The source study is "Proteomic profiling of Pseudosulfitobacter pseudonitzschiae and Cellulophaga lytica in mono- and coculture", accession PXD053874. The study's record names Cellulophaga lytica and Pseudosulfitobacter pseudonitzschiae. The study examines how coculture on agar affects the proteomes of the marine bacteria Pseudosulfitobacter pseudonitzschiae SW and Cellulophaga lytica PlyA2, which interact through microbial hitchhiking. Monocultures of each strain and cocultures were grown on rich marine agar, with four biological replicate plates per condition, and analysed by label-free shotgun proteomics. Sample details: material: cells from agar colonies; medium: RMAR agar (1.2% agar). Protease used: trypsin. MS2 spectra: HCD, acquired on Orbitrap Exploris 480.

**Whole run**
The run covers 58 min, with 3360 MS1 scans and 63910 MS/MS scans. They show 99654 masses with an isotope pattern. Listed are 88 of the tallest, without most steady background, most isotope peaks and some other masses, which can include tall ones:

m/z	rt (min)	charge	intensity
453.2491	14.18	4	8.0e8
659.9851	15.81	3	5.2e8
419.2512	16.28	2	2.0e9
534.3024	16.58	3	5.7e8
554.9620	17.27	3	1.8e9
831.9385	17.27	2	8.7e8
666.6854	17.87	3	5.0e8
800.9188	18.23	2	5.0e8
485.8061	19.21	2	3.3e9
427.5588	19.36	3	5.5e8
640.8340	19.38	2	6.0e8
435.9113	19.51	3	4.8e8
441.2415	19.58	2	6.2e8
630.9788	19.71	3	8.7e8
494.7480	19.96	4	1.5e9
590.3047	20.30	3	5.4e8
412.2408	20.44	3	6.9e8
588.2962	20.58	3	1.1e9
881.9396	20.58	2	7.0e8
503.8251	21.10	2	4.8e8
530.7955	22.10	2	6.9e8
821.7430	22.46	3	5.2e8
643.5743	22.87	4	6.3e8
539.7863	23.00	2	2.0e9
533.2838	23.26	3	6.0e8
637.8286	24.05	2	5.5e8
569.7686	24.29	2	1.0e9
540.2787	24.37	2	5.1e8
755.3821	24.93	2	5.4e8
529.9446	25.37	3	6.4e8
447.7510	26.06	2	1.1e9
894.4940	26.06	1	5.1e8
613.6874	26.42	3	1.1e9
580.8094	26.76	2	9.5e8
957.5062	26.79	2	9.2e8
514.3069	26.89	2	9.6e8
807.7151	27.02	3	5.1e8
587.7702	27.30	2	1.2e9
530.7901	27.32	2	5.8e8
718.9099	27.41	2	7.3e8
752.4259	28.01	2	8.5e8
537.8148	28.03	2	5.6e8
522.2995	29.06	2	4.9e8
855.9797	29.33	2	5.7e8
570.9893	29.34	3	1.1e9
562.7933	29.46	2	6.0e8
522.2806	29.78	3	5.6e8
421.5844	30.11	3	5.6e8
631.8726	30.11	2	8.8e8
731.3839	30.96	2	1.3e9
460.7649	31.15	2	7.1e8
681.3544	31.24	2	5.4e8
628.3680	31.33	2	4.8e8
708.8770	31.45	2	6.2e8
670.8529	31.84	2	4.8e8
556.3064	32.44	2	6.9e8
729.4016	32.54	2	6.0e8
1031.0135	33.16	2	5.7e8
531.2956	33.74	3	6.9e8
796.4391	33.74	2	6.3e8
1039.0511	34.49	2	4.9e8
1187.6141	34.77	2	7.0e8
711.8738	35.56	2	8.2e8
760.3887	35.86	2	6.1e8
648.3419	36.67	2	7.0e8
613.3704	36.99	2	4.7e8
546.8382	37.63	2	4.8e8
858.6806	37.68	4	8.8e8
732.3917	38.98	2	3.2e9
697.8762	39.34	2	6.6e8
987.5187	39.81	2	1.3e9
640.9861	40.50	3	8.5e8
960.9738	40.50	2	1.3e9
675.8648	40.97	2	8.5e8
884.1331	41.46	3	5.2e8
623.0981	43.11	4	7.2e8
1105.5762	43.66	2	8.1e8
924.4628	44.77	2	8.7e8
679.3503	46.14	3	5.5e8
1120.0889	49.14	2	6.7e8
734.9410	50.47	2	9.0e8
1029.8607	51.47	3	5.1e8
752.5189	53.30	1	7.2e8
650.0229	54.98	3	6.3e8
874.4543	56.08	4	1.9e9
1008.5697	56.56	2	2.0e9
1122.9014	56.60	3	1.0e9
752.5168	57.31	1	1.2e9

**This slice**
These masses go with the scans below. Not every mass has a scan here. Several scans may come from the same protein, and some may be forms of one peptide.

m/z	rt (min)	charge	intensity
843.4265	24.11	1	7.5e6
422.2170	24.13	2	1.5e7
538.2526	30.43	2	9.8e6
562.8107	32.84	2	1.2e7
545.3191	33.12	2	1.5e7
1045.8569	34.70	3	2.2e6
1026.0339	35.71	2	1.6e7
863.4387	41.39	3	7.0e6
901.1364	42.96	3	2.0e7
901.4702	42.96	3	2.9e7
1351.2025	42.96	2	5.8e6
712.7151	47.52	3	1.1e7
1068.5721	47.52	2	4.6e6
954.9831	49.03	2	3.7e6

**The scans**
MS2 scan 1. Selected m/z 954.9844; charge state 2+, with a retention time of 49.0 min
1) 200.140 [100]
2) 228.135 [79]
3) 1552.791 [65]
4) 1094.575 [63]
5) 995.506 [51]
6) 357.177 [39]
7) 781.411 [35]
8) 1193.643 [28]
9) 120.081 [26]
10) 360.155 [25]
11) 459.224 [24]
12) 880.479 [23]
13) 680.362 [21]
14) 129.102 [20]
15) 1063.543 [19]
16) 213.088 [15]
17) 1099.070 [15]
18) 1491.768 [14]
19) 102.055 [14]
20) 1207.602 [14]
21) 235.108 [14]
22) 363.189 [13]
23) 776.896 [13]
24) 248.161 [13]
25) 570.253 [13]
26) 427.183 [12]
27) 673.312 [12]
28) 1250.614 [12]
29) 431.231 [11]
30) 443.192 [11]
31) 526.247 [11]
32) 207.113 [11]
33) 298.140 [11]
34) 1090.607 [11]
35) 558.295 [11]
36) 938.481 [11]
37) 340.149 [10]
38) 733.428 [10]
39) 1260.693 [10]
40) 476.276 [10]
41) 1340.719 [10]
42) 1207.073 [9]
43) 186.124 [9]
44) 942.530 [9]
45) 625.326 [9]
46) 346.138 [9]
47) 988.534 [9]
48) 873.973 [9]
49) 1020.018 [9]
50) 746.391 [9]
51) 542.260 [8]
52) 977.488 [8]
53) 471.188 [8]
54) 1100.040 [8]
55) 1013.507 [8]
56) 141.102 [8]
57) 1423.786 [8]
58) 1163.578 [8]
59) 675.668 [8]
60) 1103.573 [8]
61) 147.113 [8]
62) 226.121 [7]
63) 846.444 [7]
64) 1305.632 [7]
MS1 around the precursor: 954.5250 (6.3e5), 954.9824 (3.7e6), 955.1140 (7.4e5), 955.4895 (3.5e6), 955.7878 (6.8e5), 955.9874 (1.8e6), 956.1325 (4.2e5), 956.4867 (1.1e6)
Interpretation: NIEPDFVVDVTGFIDTK
Certainty: 99%
Not ruled out: none close
What each peak is:
147.113 y1
248.161 y2
363.189 y3
476.276 y4
680.362 y6
781.411 y7
880.479 y8
995.506 y9
1094.575 y10
1193.643 y11
1340.719 y12
1552.791 y14
776.896 y14++
228.135 b2
357.177 b3
129.102 y1-H2O
977.488 y9-H2O
340.149 b3-NH3
200.140 a2
213.088 internal-PD
360.155 internal-PDF
459.224 internal-PDFV
558.295 internal-PDFVV
102.055 imm E
120.081 imm F

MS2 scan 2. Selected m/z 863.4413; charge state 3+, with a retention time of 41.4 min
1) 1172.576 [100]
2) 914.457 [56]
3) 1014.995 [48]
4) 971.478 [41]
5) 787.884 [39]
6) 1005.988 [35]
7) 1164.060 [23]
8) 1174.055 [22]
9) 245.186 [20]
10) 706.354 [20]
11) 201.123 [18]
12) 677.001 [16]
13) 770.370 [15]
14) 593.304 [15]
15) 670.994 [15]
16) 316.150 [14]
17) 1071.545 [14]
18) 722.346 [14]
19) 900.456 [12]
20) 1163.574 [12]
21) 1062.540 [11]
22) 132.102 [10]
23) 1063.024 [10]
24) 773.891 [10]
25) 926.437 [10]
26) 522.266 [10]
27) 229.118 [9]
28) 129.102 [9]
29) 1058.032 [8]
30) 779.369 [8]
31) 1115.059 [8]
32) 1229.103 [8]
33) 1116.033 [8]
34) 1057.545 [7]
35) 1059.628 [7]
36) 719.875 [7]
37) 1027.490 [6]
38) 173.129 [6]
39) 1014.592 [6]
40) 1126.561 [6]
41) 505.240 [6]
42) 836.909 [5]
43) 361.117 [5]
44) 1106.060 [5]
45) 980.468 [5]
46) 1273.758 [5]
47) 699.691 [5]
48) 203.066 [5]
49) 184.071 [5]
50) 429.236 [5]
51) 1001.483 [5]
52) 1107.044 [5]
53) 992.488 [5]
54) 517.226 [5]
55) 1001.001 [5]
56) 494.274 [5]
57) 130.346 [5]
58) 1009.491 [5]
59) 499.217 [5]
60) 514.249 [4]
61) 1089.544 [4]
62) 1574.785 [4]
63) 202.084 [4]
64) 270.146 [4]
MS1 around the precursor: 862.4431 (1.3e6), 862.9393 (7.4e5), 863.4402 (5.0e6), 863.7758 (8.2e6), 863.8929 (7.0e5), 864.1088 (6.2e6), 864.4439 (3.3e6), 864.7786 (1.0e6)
Interpretation: IGVDHAEGFTVERYPGVNSLSDLI
Certainty: 99%
Not ruled out: none close
What each peak is:
132.102 y1
245.186 y2
522.266 b5
593.304 b6
722.346 b7
779.369 b8
926.437 b9
1027.490 b10
514.249 b10++
1126.561 b11
706.354 b13++
1574.785 b14
787.884 b14++
914.457 b17++
971.478 b18++
1014.995 b19++
1071.545 b20++
1115.059 b21++
1172.576 b22++
1229.103 b23++
429.236 y4-H2O
900.456 y9-NH3
1009.491 b10-H2O
505.240 b10-H2O++
1005.988 b19-H2O++
1062.540 b20-H2O++
1063.024 b20-NH3++
1106.060 b21-H2O++
1163.574 b22-H2O++
1164.060 b22-NH3++
494.274 a5
173.129 internal-TV-CO
184.071 internal-NS-H2O
201.123 internal-TV
202.084 internal-NS
203.066 internal-SD
229.118 internal-VE
316.150 internal-LSD

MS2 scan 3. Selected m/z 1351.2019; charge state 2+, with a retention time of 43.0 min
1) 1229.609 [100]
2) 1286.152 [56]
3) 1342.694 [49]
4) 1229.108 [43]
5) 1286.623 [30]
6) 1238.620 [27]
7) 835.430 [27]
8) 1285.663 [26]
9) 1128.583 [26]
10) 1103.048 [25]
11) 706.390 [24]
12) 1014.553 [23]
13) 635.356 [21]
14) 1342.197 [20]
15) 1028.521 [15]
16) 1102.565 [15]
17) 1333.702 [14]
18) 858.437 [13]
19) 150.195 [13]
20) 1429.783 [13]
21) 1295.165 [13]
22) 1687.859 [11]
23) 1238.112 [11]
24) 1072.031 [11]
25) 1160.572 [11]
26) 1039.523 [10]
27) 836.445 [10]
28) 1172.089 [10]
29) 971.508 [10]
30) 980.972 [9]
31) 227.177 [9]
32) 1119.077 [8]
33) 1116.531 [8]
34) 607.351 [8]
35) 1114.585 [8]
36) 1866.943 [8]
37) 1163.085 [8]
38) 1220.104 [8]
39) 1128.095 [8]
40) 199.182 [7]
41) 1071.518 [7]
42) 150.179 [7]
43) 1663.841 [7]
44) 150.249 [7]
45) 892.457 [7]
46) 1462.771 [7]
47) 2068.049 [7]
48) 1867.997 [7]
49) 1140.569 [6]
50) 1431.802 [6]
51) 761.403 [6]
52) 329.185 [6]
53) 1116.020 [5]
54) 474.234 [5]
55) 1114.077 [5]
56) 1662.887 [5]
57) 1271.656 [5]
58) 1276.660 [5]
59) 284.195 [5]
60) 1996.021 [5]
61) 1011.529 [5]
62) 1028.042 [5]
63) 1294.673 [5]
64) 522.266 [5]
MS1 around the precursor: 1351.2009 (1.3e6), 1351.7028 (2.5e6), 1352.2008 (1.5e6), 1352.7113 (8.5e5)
Relative to scan 2, this peptide measures about 113.09 Da heavier. Moved by the same mass: scan 2's b5 to 635.356 (b6 here), b6 to 706.390 (b7 here), b7 to 835.430 (b8 here), b8 to 892.457 (b9 here), b9 to 1039.523 (b10 here).
Interpretation: LIGVDHAEGFTVERYPGVNSLSDLI
Certainty: 99%
Not ruled out: none close
What each peak is:
761.403 y7
1014.553 y10
1333.702 y12
1462.771 y13
1662.887 y15
1866.943 y17
1996.021 y18
1102.565 y20++
1238.112 y23++
1294.673 y24++
227.177 b2
284.195 b3
635.356 b6
706.390 b7
835.430 b8
892.457 b9
1039.523 b10
1140.569 b11
1687.859 b15
1071.518 b20++
1128.095 b21++
1229.108 b23++
1285.663 b24++
1160.572 y11-NH3
1229.609 y23-NH3++
1286.152 y24-NH3++
1119.077 b21-H2O++
1163.085 b22-NH3++
1220.104 b23-H2O++
1276.660 b24-H2O++
199.182 a2
1011.529 a10
1342.197 parent-H2O++
1342.694 parent-NH3++
1238.620 y23++ iso1
1295.165 y24++ iso1

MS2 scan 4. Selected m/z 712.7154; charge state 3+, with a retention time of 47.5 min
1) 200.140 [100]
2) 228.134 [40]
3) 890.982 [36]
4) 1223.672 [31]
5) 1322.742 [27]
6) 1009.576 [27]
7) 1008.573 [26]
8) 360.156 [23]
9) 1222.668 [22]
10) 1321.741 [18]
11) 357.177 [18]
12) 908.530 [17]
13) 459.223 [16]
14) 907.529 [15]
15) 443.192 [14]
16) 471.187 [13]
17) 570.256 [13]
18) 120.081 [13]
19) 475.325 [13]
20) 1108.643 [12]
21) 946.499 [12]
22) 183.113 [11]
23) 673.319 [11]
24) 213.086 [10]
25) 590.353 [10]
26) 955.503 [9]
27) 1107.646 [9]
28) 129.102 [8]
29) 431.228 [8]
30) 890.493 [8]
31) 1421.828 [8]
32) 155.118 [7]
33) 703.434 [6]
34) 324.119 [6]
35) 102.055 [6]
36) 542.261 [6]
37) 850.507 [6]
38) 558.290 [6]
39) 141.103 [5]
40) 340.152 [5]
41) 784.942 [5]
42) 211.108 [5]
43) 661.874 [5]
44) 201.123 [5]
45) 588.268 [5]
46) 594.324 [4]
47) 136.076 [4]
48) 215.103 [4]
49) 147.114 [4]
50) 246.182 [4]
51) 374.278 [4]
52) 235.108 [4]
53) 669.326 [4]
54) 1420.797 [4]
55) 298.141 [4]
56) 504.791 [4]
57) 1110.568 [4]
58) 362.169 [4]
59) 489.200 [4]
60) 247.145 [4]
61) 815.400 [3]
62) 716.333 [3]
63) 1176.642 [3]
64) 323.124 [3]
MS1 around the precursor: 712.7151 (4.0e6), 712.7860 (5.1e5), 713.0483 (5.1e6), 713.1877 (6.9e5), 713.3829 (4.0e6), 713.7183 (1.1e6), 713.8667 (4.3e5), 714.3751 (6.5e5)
Relative to scan 1, the neutral mass is about 227.17 Da heavier. The peaks in common include that scan's b2, b3 and y1. Moved by the same mass: that scan's y2 to 475.325 (y4 here), y3 to 590.353 (y5 here), y4 to 703.434 (y6 here), y6 to 907.529 (y8 here), y7 to 1008.573 (y9 here).
Interpretation: NIEPDFVVDVTGFIDTKVK
Certainty: 99%
Not ruled out: none close
What each peak is:
147.114 y1
246.182 y2
374.278 y3
475.325 y4
590.353 y5
703.434 y6
850.507 y7
907.529 y8
1008.573 y9
504.791 y9++
1107.646 y10
1222.668 y11
1321.741 y12
1420.797 y13
890.493 y16++
228.134 b2
357.177 b3
716.333 b6
815.400 b7
129.102 y1-H2O
946.499 y17-NH3++
211.108 b2-NH3
340.152 b3-NH3
200.140 a2
183.113 internal-VT-H2O
201.123 internal-VT
213.086 internal-PD
215.103 internal-VD
247.145 internal-FV
360.156 internal-PDF
459.223 internal-PDFV
489.200 internal-EPDF
558.290 internal-PDFVV
673.319 internal-PDFVVD
102.055 imm E
120.081 imm F
908.530 y8 iso1
1009.576 y9 iso1
1108.643 y10 iso1
1223.672 y11 iso1
1322.742 y12 iso1

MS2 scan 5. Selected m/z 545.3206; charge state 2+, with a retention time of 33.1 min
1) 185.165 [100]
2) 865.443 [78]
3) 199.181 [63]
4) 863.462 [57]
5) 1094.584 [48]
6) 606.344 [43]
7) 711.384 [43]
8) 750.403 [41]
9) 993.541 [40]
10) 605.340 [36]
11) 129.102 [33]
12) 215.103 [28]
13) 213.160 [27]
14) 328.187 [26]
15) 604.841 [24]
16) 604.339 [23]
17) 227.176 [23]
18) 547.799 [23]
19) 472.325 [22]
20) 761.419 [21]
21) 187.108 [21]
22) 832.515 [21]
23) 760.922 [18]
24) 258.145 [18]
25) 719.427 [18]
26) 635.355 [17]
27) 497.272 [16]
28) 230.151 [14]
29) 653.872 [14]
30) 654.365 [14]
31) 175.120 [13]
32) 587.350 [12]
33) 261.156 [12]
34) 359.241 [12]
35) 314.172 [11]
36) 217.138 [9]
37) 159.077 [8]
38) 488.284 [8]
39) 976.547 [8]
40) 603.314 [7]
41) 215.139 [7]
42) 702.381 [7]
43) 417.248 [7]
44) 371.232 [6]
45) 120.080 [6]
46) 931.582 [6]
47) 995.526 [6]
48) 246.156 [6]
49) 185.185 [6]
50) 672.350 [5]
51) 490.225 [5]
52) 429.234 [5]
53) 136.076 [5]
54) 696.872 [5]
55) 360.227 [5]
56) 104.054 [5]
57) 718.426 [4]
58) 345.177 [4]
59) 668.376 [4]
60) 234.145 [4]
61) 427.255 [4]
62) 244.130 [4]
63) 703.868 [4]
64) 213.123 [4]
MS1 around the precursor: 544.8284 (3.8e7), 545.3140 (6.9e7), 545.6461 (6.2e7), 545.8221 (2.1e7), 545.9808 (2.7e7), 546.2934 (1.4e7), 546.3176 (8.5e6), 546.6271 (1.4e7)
Interpretation: IILDFAGVNK
Certainty: 99%
Not ruled out: none close
What each peak is:
261.156 y2
360.227 y3
417.248 y4
488.284 y5
635.355 y6
863.462 y8
976.547 y9
227.176 b2
129.102 y1-H2O
244.130 y2-NH3
199.181 a2
120.080 imm F
Likely also present: IVDVLTKDYDIIAR, 3+, precursor 545.31. Ions: y1 175.120, b2 213.160, y2 246.156, b3 328.187, y3 359.241, b4 427.255, y4 472.325, y5 587.350, y7 865.443, y8 993.541, y9 1094.584

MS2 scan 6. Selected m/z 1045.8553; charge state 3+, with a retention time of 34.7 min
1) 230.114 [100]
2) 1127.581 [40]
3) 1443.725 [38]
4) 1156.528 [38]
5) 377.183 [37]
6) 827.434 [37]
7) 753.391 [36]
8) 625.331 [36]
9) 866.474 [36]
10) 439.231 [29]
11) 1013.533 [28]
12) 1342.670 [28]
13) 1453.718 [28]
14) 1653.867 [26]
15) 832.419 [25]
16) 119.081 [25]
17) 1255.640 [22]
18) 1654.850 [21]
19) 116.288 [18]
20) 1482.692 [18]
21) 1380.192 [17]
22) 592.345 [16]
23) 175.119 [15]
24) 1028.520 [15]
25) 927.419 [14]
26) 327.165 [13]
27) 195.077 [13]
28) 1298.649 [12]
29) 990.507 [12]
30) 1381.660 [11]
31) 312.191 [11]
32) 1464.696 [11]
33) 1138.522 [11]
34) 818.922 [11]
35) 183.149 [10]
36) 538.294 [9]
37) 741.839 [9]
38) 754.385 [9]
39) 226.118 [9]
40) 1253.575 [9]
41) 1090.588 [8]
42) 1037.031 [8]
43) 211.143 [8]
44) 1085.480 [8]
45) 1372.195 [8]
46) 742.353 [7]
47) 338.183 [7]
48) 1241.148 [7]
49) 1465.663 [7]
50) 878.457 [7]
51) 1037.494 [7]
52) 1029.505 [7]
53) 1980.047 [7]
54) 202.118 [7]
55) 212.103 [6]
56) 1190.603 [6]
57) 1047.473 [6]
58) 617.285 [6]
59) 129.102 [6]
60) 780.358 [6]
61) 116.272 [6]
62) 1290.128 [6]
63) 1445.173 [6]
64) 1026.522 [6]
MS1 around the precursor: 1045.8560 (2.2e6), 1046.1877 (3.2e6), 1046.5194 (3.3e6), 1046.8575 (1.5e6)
Interpretation: TQFYDTNSKAPQTPITSQNFLQSVTYR
Certainty: 99%
Not ruled out: none close
What each peak is:
175.119 y1
338.183 y2
439.231 y3
538.294 y4
625.331 y5
753.391 y6
866.474 y7
1013.533 y8
1127.581 y9
1255.640 y10
1342.670 y11
1443.725 y12
1653.867 y14
827.434 y14++
1980.047 y17
990.507 y17++
1190.603 y21++
1241.148 y22++
1298.649 y23++
1380.192 y24++
1453.718 y25++
230.114 b2
377.183 b3
1085.480 b9
1156.528 b10
1253.575 b11
1381.660 b12
1482.692 b13
741.839 b13++
818.922 y14-NH3++
1290.128 y23-NH3++
212.103 b2-H2O
1138.522 b10-H2O
1464.696 b13-H2O
1465.663 b13-NH3
202.118 a2
183.149 internal-PI-CO
211.143 internal-PI
226.118 internal-PQ
312.191 internal-TPI
327.165 internal-PQT

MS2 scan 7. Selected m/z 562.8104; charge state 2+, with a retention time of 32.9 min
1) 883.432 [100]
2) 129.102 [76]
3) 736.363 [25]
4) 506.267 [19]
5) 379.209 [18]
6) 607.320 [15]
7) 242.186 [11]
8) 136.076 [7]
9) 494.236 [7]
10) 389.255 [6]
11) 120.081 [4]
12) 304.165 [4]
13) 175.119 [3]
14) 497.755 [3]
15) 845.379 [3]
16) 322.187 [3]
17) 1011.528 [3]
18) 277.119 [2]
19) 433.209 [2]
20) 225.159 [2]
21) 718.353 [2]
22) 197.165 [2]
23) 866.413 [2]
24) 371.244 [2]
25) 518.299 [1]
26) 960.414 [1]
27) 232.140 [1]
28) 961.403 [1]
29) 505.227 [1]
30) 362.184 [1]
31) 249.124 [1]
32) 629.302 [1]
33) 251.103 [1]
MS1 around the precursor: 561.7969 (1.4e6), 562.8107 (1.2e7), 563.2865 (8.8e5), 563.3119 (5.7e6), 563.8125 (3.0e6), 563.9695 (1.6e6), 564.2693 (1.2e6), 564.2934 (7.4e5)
Interpretation: LKFELDFGR
Certainty: 99%
Not ruled out: none close
What each peak is:
175.119 y1
232.140 y2
379.209 y3
494.236 y4
607.320 y5
304.165 y5++
736.363 y6
883.432 y7
1011.528 y8
506.267 y8++
242.186 b2
389.255 b3
518.299 b4
362.184 y3-NH3
718.353 y6-H2O
866.413 y7-NH3
497.755 y8-NH3++
225.159 b2-NH3
371.244 b3-H2O
249.124 internal-FE-CO
277.119 internal-FE
433.209 internal-LDFG
505.227 internal-FELD
120.081 imm F

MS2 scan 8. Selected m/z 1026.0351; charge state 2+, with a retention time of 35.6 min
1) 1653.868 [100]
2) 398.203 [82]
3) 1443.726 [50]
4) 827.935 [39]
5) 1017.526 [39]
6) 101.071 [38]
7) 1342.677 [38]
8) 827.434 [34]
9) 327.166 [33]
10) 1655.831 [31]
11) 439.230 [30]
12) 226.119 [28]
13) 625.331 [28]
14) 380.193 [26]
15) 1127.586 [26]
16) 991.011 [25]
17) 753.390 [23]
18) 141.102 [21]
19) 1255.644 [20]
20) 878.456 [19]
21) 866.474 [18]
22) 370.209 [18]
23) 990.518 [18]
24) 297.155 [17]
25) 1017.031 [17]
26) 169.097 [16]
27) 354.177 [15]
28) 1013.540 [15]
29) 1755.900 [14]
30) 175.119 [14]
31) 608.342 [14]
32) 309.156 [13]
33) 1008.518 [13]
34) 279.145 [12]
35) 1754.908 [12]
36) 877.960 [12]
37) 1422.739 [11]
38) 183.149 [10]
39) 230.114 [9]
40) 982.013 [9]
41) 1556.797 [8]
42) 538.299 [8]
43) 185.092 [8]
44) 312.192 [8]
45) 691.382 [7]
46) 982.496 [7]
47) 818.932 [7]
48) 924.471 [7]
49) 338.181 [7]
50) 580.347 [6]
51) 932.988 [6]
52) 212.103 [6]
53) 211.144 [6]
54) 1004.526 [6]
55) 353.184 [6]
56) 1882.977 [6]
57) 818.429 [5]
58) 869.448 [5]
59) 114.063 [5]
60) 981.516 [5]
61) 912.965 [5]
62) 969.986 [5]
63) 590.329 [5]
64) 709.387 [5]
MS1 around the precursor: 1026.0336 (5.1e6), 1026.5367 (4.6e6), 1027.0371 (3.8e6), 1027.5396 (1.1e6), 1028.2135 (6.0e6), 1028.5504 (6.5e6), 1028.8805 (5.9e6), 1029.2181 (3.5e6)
Relative to scan 6, the neutral mass is about 1084.49 Da lighter. Recurring here: scan 6's y8, y9, y10, y11, y12, y14, y14++ and y17++. Shifted by that mass: that scan's b13 to 398.203 (b4 here).
Interpretation: APQTPITSQNFLQSVTYR
Certainty: 99%
Not ruled out: none close
What each peak is:
175.119 y1
338.181 y2
439.230 y3
538.299 y4
625.331 y5
753.390 y6
866.474 y7
1013.540 y8
1127.586 y9
1255.644 y10
1342.677 y11
1443.726 y12
1556.797 y13
1653.868 y14
827.434 y14++
1754.908 y15
877.960 y15++
1882.977 y16
990.518 y17++
169.097 b2
297.155 b3
398.203 b4
608.342 b6
709.387 b7
924.471 b9
818.429 y14-H2O++
869.448 y15-NH3++
932.988 y16-H2O++
981.516 y17-H2O++
279.145 b3-H2O
380.193 b4-H2O
590.329 b6-H2O
691.382 b7-H2O
141.102 a2
370.209 a4
580.347 a6
1017.031 parent-H2O++
1017.526 parent-NH3++
183.149 internal-PI-CO
211.144 internal-PI
212.103 internal-QT-H2O
226.119 internal-PQ
230.114 internal-QT
309.156 internal-PQT-H2O
312.192 internal-TPI
327.166 internal-PQT
101.071 imm Q
818.932 y14-H2O++ iso1
827.935 y14++ iso1
878.456 y15++ iso1
982.013 y17-H2O++ iso1
991.011 y17++ iso1
1755.900 y15 iso1

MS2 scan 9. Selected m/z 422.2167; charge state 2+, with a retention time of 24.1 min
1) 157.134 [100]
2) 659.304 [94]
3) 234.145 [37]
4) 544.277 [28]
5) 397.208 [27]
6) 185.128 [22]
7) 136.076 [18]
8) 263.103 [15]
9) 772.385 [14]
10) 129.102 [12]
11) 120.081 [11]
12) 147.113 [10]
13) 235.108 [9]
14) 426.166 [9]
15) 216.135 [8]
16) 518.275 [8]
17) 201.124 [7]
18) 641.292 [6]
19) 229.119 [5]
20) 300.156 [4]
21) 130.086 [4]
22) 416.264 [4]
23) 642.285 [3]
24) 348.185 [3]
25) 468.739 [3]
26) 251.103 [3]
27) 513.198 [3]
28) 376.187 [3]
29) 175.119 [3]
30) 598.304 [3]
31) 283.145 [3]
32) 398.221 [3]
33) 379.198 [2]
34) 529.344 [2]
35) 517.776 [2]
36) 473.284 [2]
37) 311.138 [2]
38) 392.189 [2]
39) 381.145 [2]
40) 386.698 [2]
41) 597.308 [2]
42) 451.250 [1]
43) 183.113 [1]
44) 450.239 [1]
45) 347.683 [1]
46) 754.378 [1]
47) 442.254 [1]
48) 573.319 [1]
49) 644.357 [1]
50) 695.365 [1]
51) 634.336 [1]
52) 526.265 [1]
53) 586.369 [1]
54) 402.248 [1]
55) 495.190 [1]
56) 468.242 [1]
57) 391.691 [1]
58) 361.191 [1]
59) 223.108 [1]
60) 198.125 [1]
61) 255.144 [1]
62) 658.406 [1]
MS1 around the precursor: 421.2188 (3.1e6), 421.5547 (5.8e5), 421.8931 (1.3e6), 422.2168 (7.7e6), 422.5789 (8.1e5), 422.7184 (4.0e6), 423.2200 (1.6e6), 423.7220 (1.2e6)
Interpretation: ALDFYSK
Certainty: 99%
Not ruled out: none close
What each peak is:
147.113 y1
234.145 y2
397.208 y3
544.277 y4
659.304 y5
772.385 y6
386.698 y6++
185.128 b2
300.156 b3
129.102 y1-H2O
130.086 y1-NH3
216.135 y2-H2O
379.198 y3-H2O
526.265 y4-H2O
641.292 y5-H2O
754.378 y6-H2O
157.134 a2
201.124 internal-LD-CO
223.108 internal-YS-CO
229.119 internal-LD
235.108 internal-DF-CO
251.103 internal-YS
263.103 internal-DF
283.145 internal-FY-CO
311.138 internal-FY
376.187 internal-LDF
426.166 internal-DFY
513.198 internal-DFYS
120.081 imm F
136.076 imm Y

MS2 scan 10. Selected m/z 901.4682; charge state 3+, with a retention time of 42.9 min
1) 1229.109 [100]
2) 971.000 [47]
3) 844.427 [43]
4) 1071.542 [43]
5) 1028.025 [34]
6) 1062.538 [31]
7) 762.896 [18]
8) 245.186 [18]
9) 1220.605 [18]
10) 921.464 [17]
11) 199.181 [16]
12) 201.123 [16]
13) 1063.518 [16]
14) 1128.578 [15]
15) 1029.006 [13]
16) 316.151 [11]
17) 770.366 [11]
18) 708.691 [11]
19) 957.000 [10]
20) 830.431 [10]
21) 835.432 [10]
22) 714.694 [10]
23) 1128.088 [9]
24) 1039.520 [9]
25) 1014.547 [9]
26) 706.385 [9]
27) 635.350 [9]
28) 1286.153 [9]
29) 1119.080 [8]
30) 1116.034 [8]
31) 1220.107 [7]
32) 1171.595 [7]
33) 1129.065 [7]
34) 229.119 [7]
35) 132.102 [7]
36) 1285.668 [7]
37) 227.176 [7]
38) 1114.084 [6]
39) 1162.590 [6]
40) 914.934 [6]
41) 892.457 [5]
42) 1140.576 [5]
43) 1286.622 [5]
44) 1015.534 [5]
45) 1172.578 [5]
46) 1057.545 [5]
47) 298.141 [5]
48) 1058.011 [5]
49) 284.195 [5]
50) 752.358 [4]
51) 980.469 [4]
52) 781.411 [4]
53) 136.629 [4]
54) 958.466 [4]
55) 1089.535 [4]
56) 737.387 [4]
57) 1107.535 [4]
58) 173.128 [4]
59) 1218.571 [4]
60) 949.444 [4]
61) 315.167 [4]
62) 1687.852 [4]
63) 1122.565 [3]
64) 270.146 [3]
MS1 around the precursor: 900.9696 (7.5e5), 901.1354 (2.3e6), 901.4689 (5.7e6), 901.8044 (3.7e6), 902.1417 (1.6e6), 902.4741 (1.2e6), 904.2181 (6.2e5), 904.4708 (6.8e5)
Interpretation: LIGVDHAEGFTVERYPGVNSLSDLI picked at isotope +1
Certainty: 99%
Not ruled out: none close
What each peak is:
132.102 y1
245.186 y2
1014.547 y10
781.411 y14++
227.176 b2
284.195 b3
635.350 b6
706.385 b7
835.432 b8
892.457 b9
1039.520 b10
1140.576 b11
762.896 b14++
1687.852 b15
844.427 b15++
921.464 b17++
971.000 b18++
1028.025 b19++
1071.542 b20++
1128.088 b21++
1171.595 b22++
1229.109 b23++
1285.668 b24++
1286.153 y24-NH3++
1122.565 b11-H2O
1062.538 b20-H2O++
1119.080 b21-H2O++
1162.590 b22-H2O++
1220.107 b23-H2O++
1220.605 b23-NH3++
199.181 a2
173.128 internal-TV-CO
201.123 internal-TV
229.119 internal-VE
298.141 internal-LSD-H2O
315.167 internal-NSL
316.151 internal-LSD

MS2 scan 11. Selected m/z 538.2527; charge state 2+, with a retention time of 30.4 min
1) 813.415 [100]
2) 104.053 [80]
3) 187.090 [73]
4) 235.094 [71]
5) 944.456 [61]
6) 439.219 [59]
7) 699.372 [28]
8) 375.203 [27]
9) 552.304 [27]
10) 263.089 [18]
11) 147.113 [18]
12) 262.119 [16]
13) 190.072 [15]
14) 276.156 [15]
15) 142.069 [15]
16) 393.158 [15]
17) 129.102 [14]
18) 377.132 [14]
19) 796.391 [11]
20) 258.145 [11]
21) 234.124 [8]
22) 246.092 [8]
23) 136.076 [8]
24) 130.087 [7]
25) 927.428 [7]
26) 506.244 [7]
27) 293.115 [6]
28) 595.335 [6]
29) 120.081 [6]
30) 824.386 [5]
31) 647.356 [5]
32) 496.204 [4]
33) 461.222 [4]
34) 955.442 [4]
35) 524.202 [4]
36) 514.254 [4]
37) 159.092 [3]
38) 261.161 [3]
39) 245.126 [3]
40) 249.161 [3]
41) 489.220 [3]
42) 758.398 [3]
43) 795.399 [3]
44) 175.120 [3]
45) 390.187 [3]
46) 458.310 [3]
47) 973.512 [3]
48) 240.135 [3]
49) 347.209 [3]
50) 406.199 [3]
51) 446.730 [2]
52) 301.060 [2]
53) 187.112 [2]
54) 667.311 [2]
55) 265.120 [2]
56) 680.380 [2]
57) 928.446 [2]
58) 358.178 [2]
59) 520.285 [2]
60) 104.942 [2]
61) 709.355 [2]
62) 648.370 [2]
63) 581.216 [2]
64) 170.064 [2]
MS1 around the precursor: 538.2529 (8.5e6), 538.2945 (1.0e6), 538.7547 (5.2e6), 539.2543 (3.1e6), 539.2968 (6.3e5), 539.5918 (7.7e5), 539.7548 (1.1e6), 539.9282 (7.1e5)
Interpretation: MMNFIYEK
Certainty: 99%
Not ruled out: none close
What each peak is:
147.113 y1
276.156 y2
439.219 y3
552.304 y4
699.372 y5
813.415 y6
944.456 y7
263.089 b2
377.132 b3
524.202 b4
129.102 y1-H2O
130.087 y1-NH3
258.145 y2-H2O
795.399 y6-H2O
796.391 y6-NH3
927.428 y7-NH3
235.094 a2
496.204 a4
234.124 internal-NF-CO
246.092 internal-MN
261.161 internal-FI
262.119 internal-NF
265.120 internal-YE-CO
293.115 internal-YE
375.203 internal-NFI
393.158 internal-MNF
406.199 internal-IYE
506.244 internal-MNFI
104.053 imm M
120.081 imm F
136.076 imm Y

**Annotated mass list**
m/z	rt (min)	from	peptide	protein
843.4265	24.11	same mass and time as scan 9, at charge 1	ALDFYSK	Nucleotide sugar dehydrogenase (F0R9V2)
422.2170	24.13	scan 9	ALDFYSK	Nucleotide sugar dehydrogenase (F0R9V2)
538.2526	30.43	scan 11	MMNFIYEK	Nucleotide sugar dehydrogenase (F0R9V2)
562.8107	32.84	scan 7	LKFELDFGR	Nucleotide sugar dehydrogenase (F0R9V2)
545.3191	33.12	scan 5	IILDFAGVNK	Nucleotide sugar dehydrogenase (F0R9V2)
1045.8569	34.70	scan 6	TQFYDTNSKAPQTPITSQNFLQSVTYR	LmbE family protein (F0RE06)
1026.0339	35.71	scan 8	APQTPITSQNFLQSVTYR	LmbE family protein (F0RE06)
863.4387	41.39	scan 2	IGVDHAEGFTVERYPGVNSLSDLI	LmbE family protein (F0RE06)
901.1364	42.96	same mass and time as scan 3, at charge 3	LIGVDHAEGFTVERYPGVNSLSDLI	LmbE family protein (F0RE06)
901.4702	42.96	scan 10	LIGVDHAEGFTVERYPGVNSLSDLI picked at isotope +1	LmbE family protein (F0RE06)
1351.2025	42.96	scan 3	LIGVDHAEGFTVERYPGVNSLSDLI	LmbE family protein (F0RE06)
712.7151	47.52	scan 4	NIEPDFVVDVTGFIDTKVK	LmbE family protein (F0RE06)
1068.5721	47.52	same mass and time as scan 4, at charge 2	NIEPDFVVDVTGFIDTKVK	LmbE family protein (F0RE06)
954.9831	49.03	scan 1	NIEPDFVVDVTGFIDTK	LmbE family protein (F0RE06)

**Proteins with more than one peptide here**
- Scans 1, 2, 3, 4, 6, 8 and 10: 6 peptides of LmbE family protein (Celly_3144, F0RE06). These scans cover residues 156-174, 181-207 and 214-238 of its 238 residues.
- Scans 5, 7, 9 and 11: 4 peptides of Nucleotide sugar dehydrogenase (Celly_2630, F0R9V2). These scans cover residues 129-136, 180-186, 300-308 and 394-403 of its 403 residues.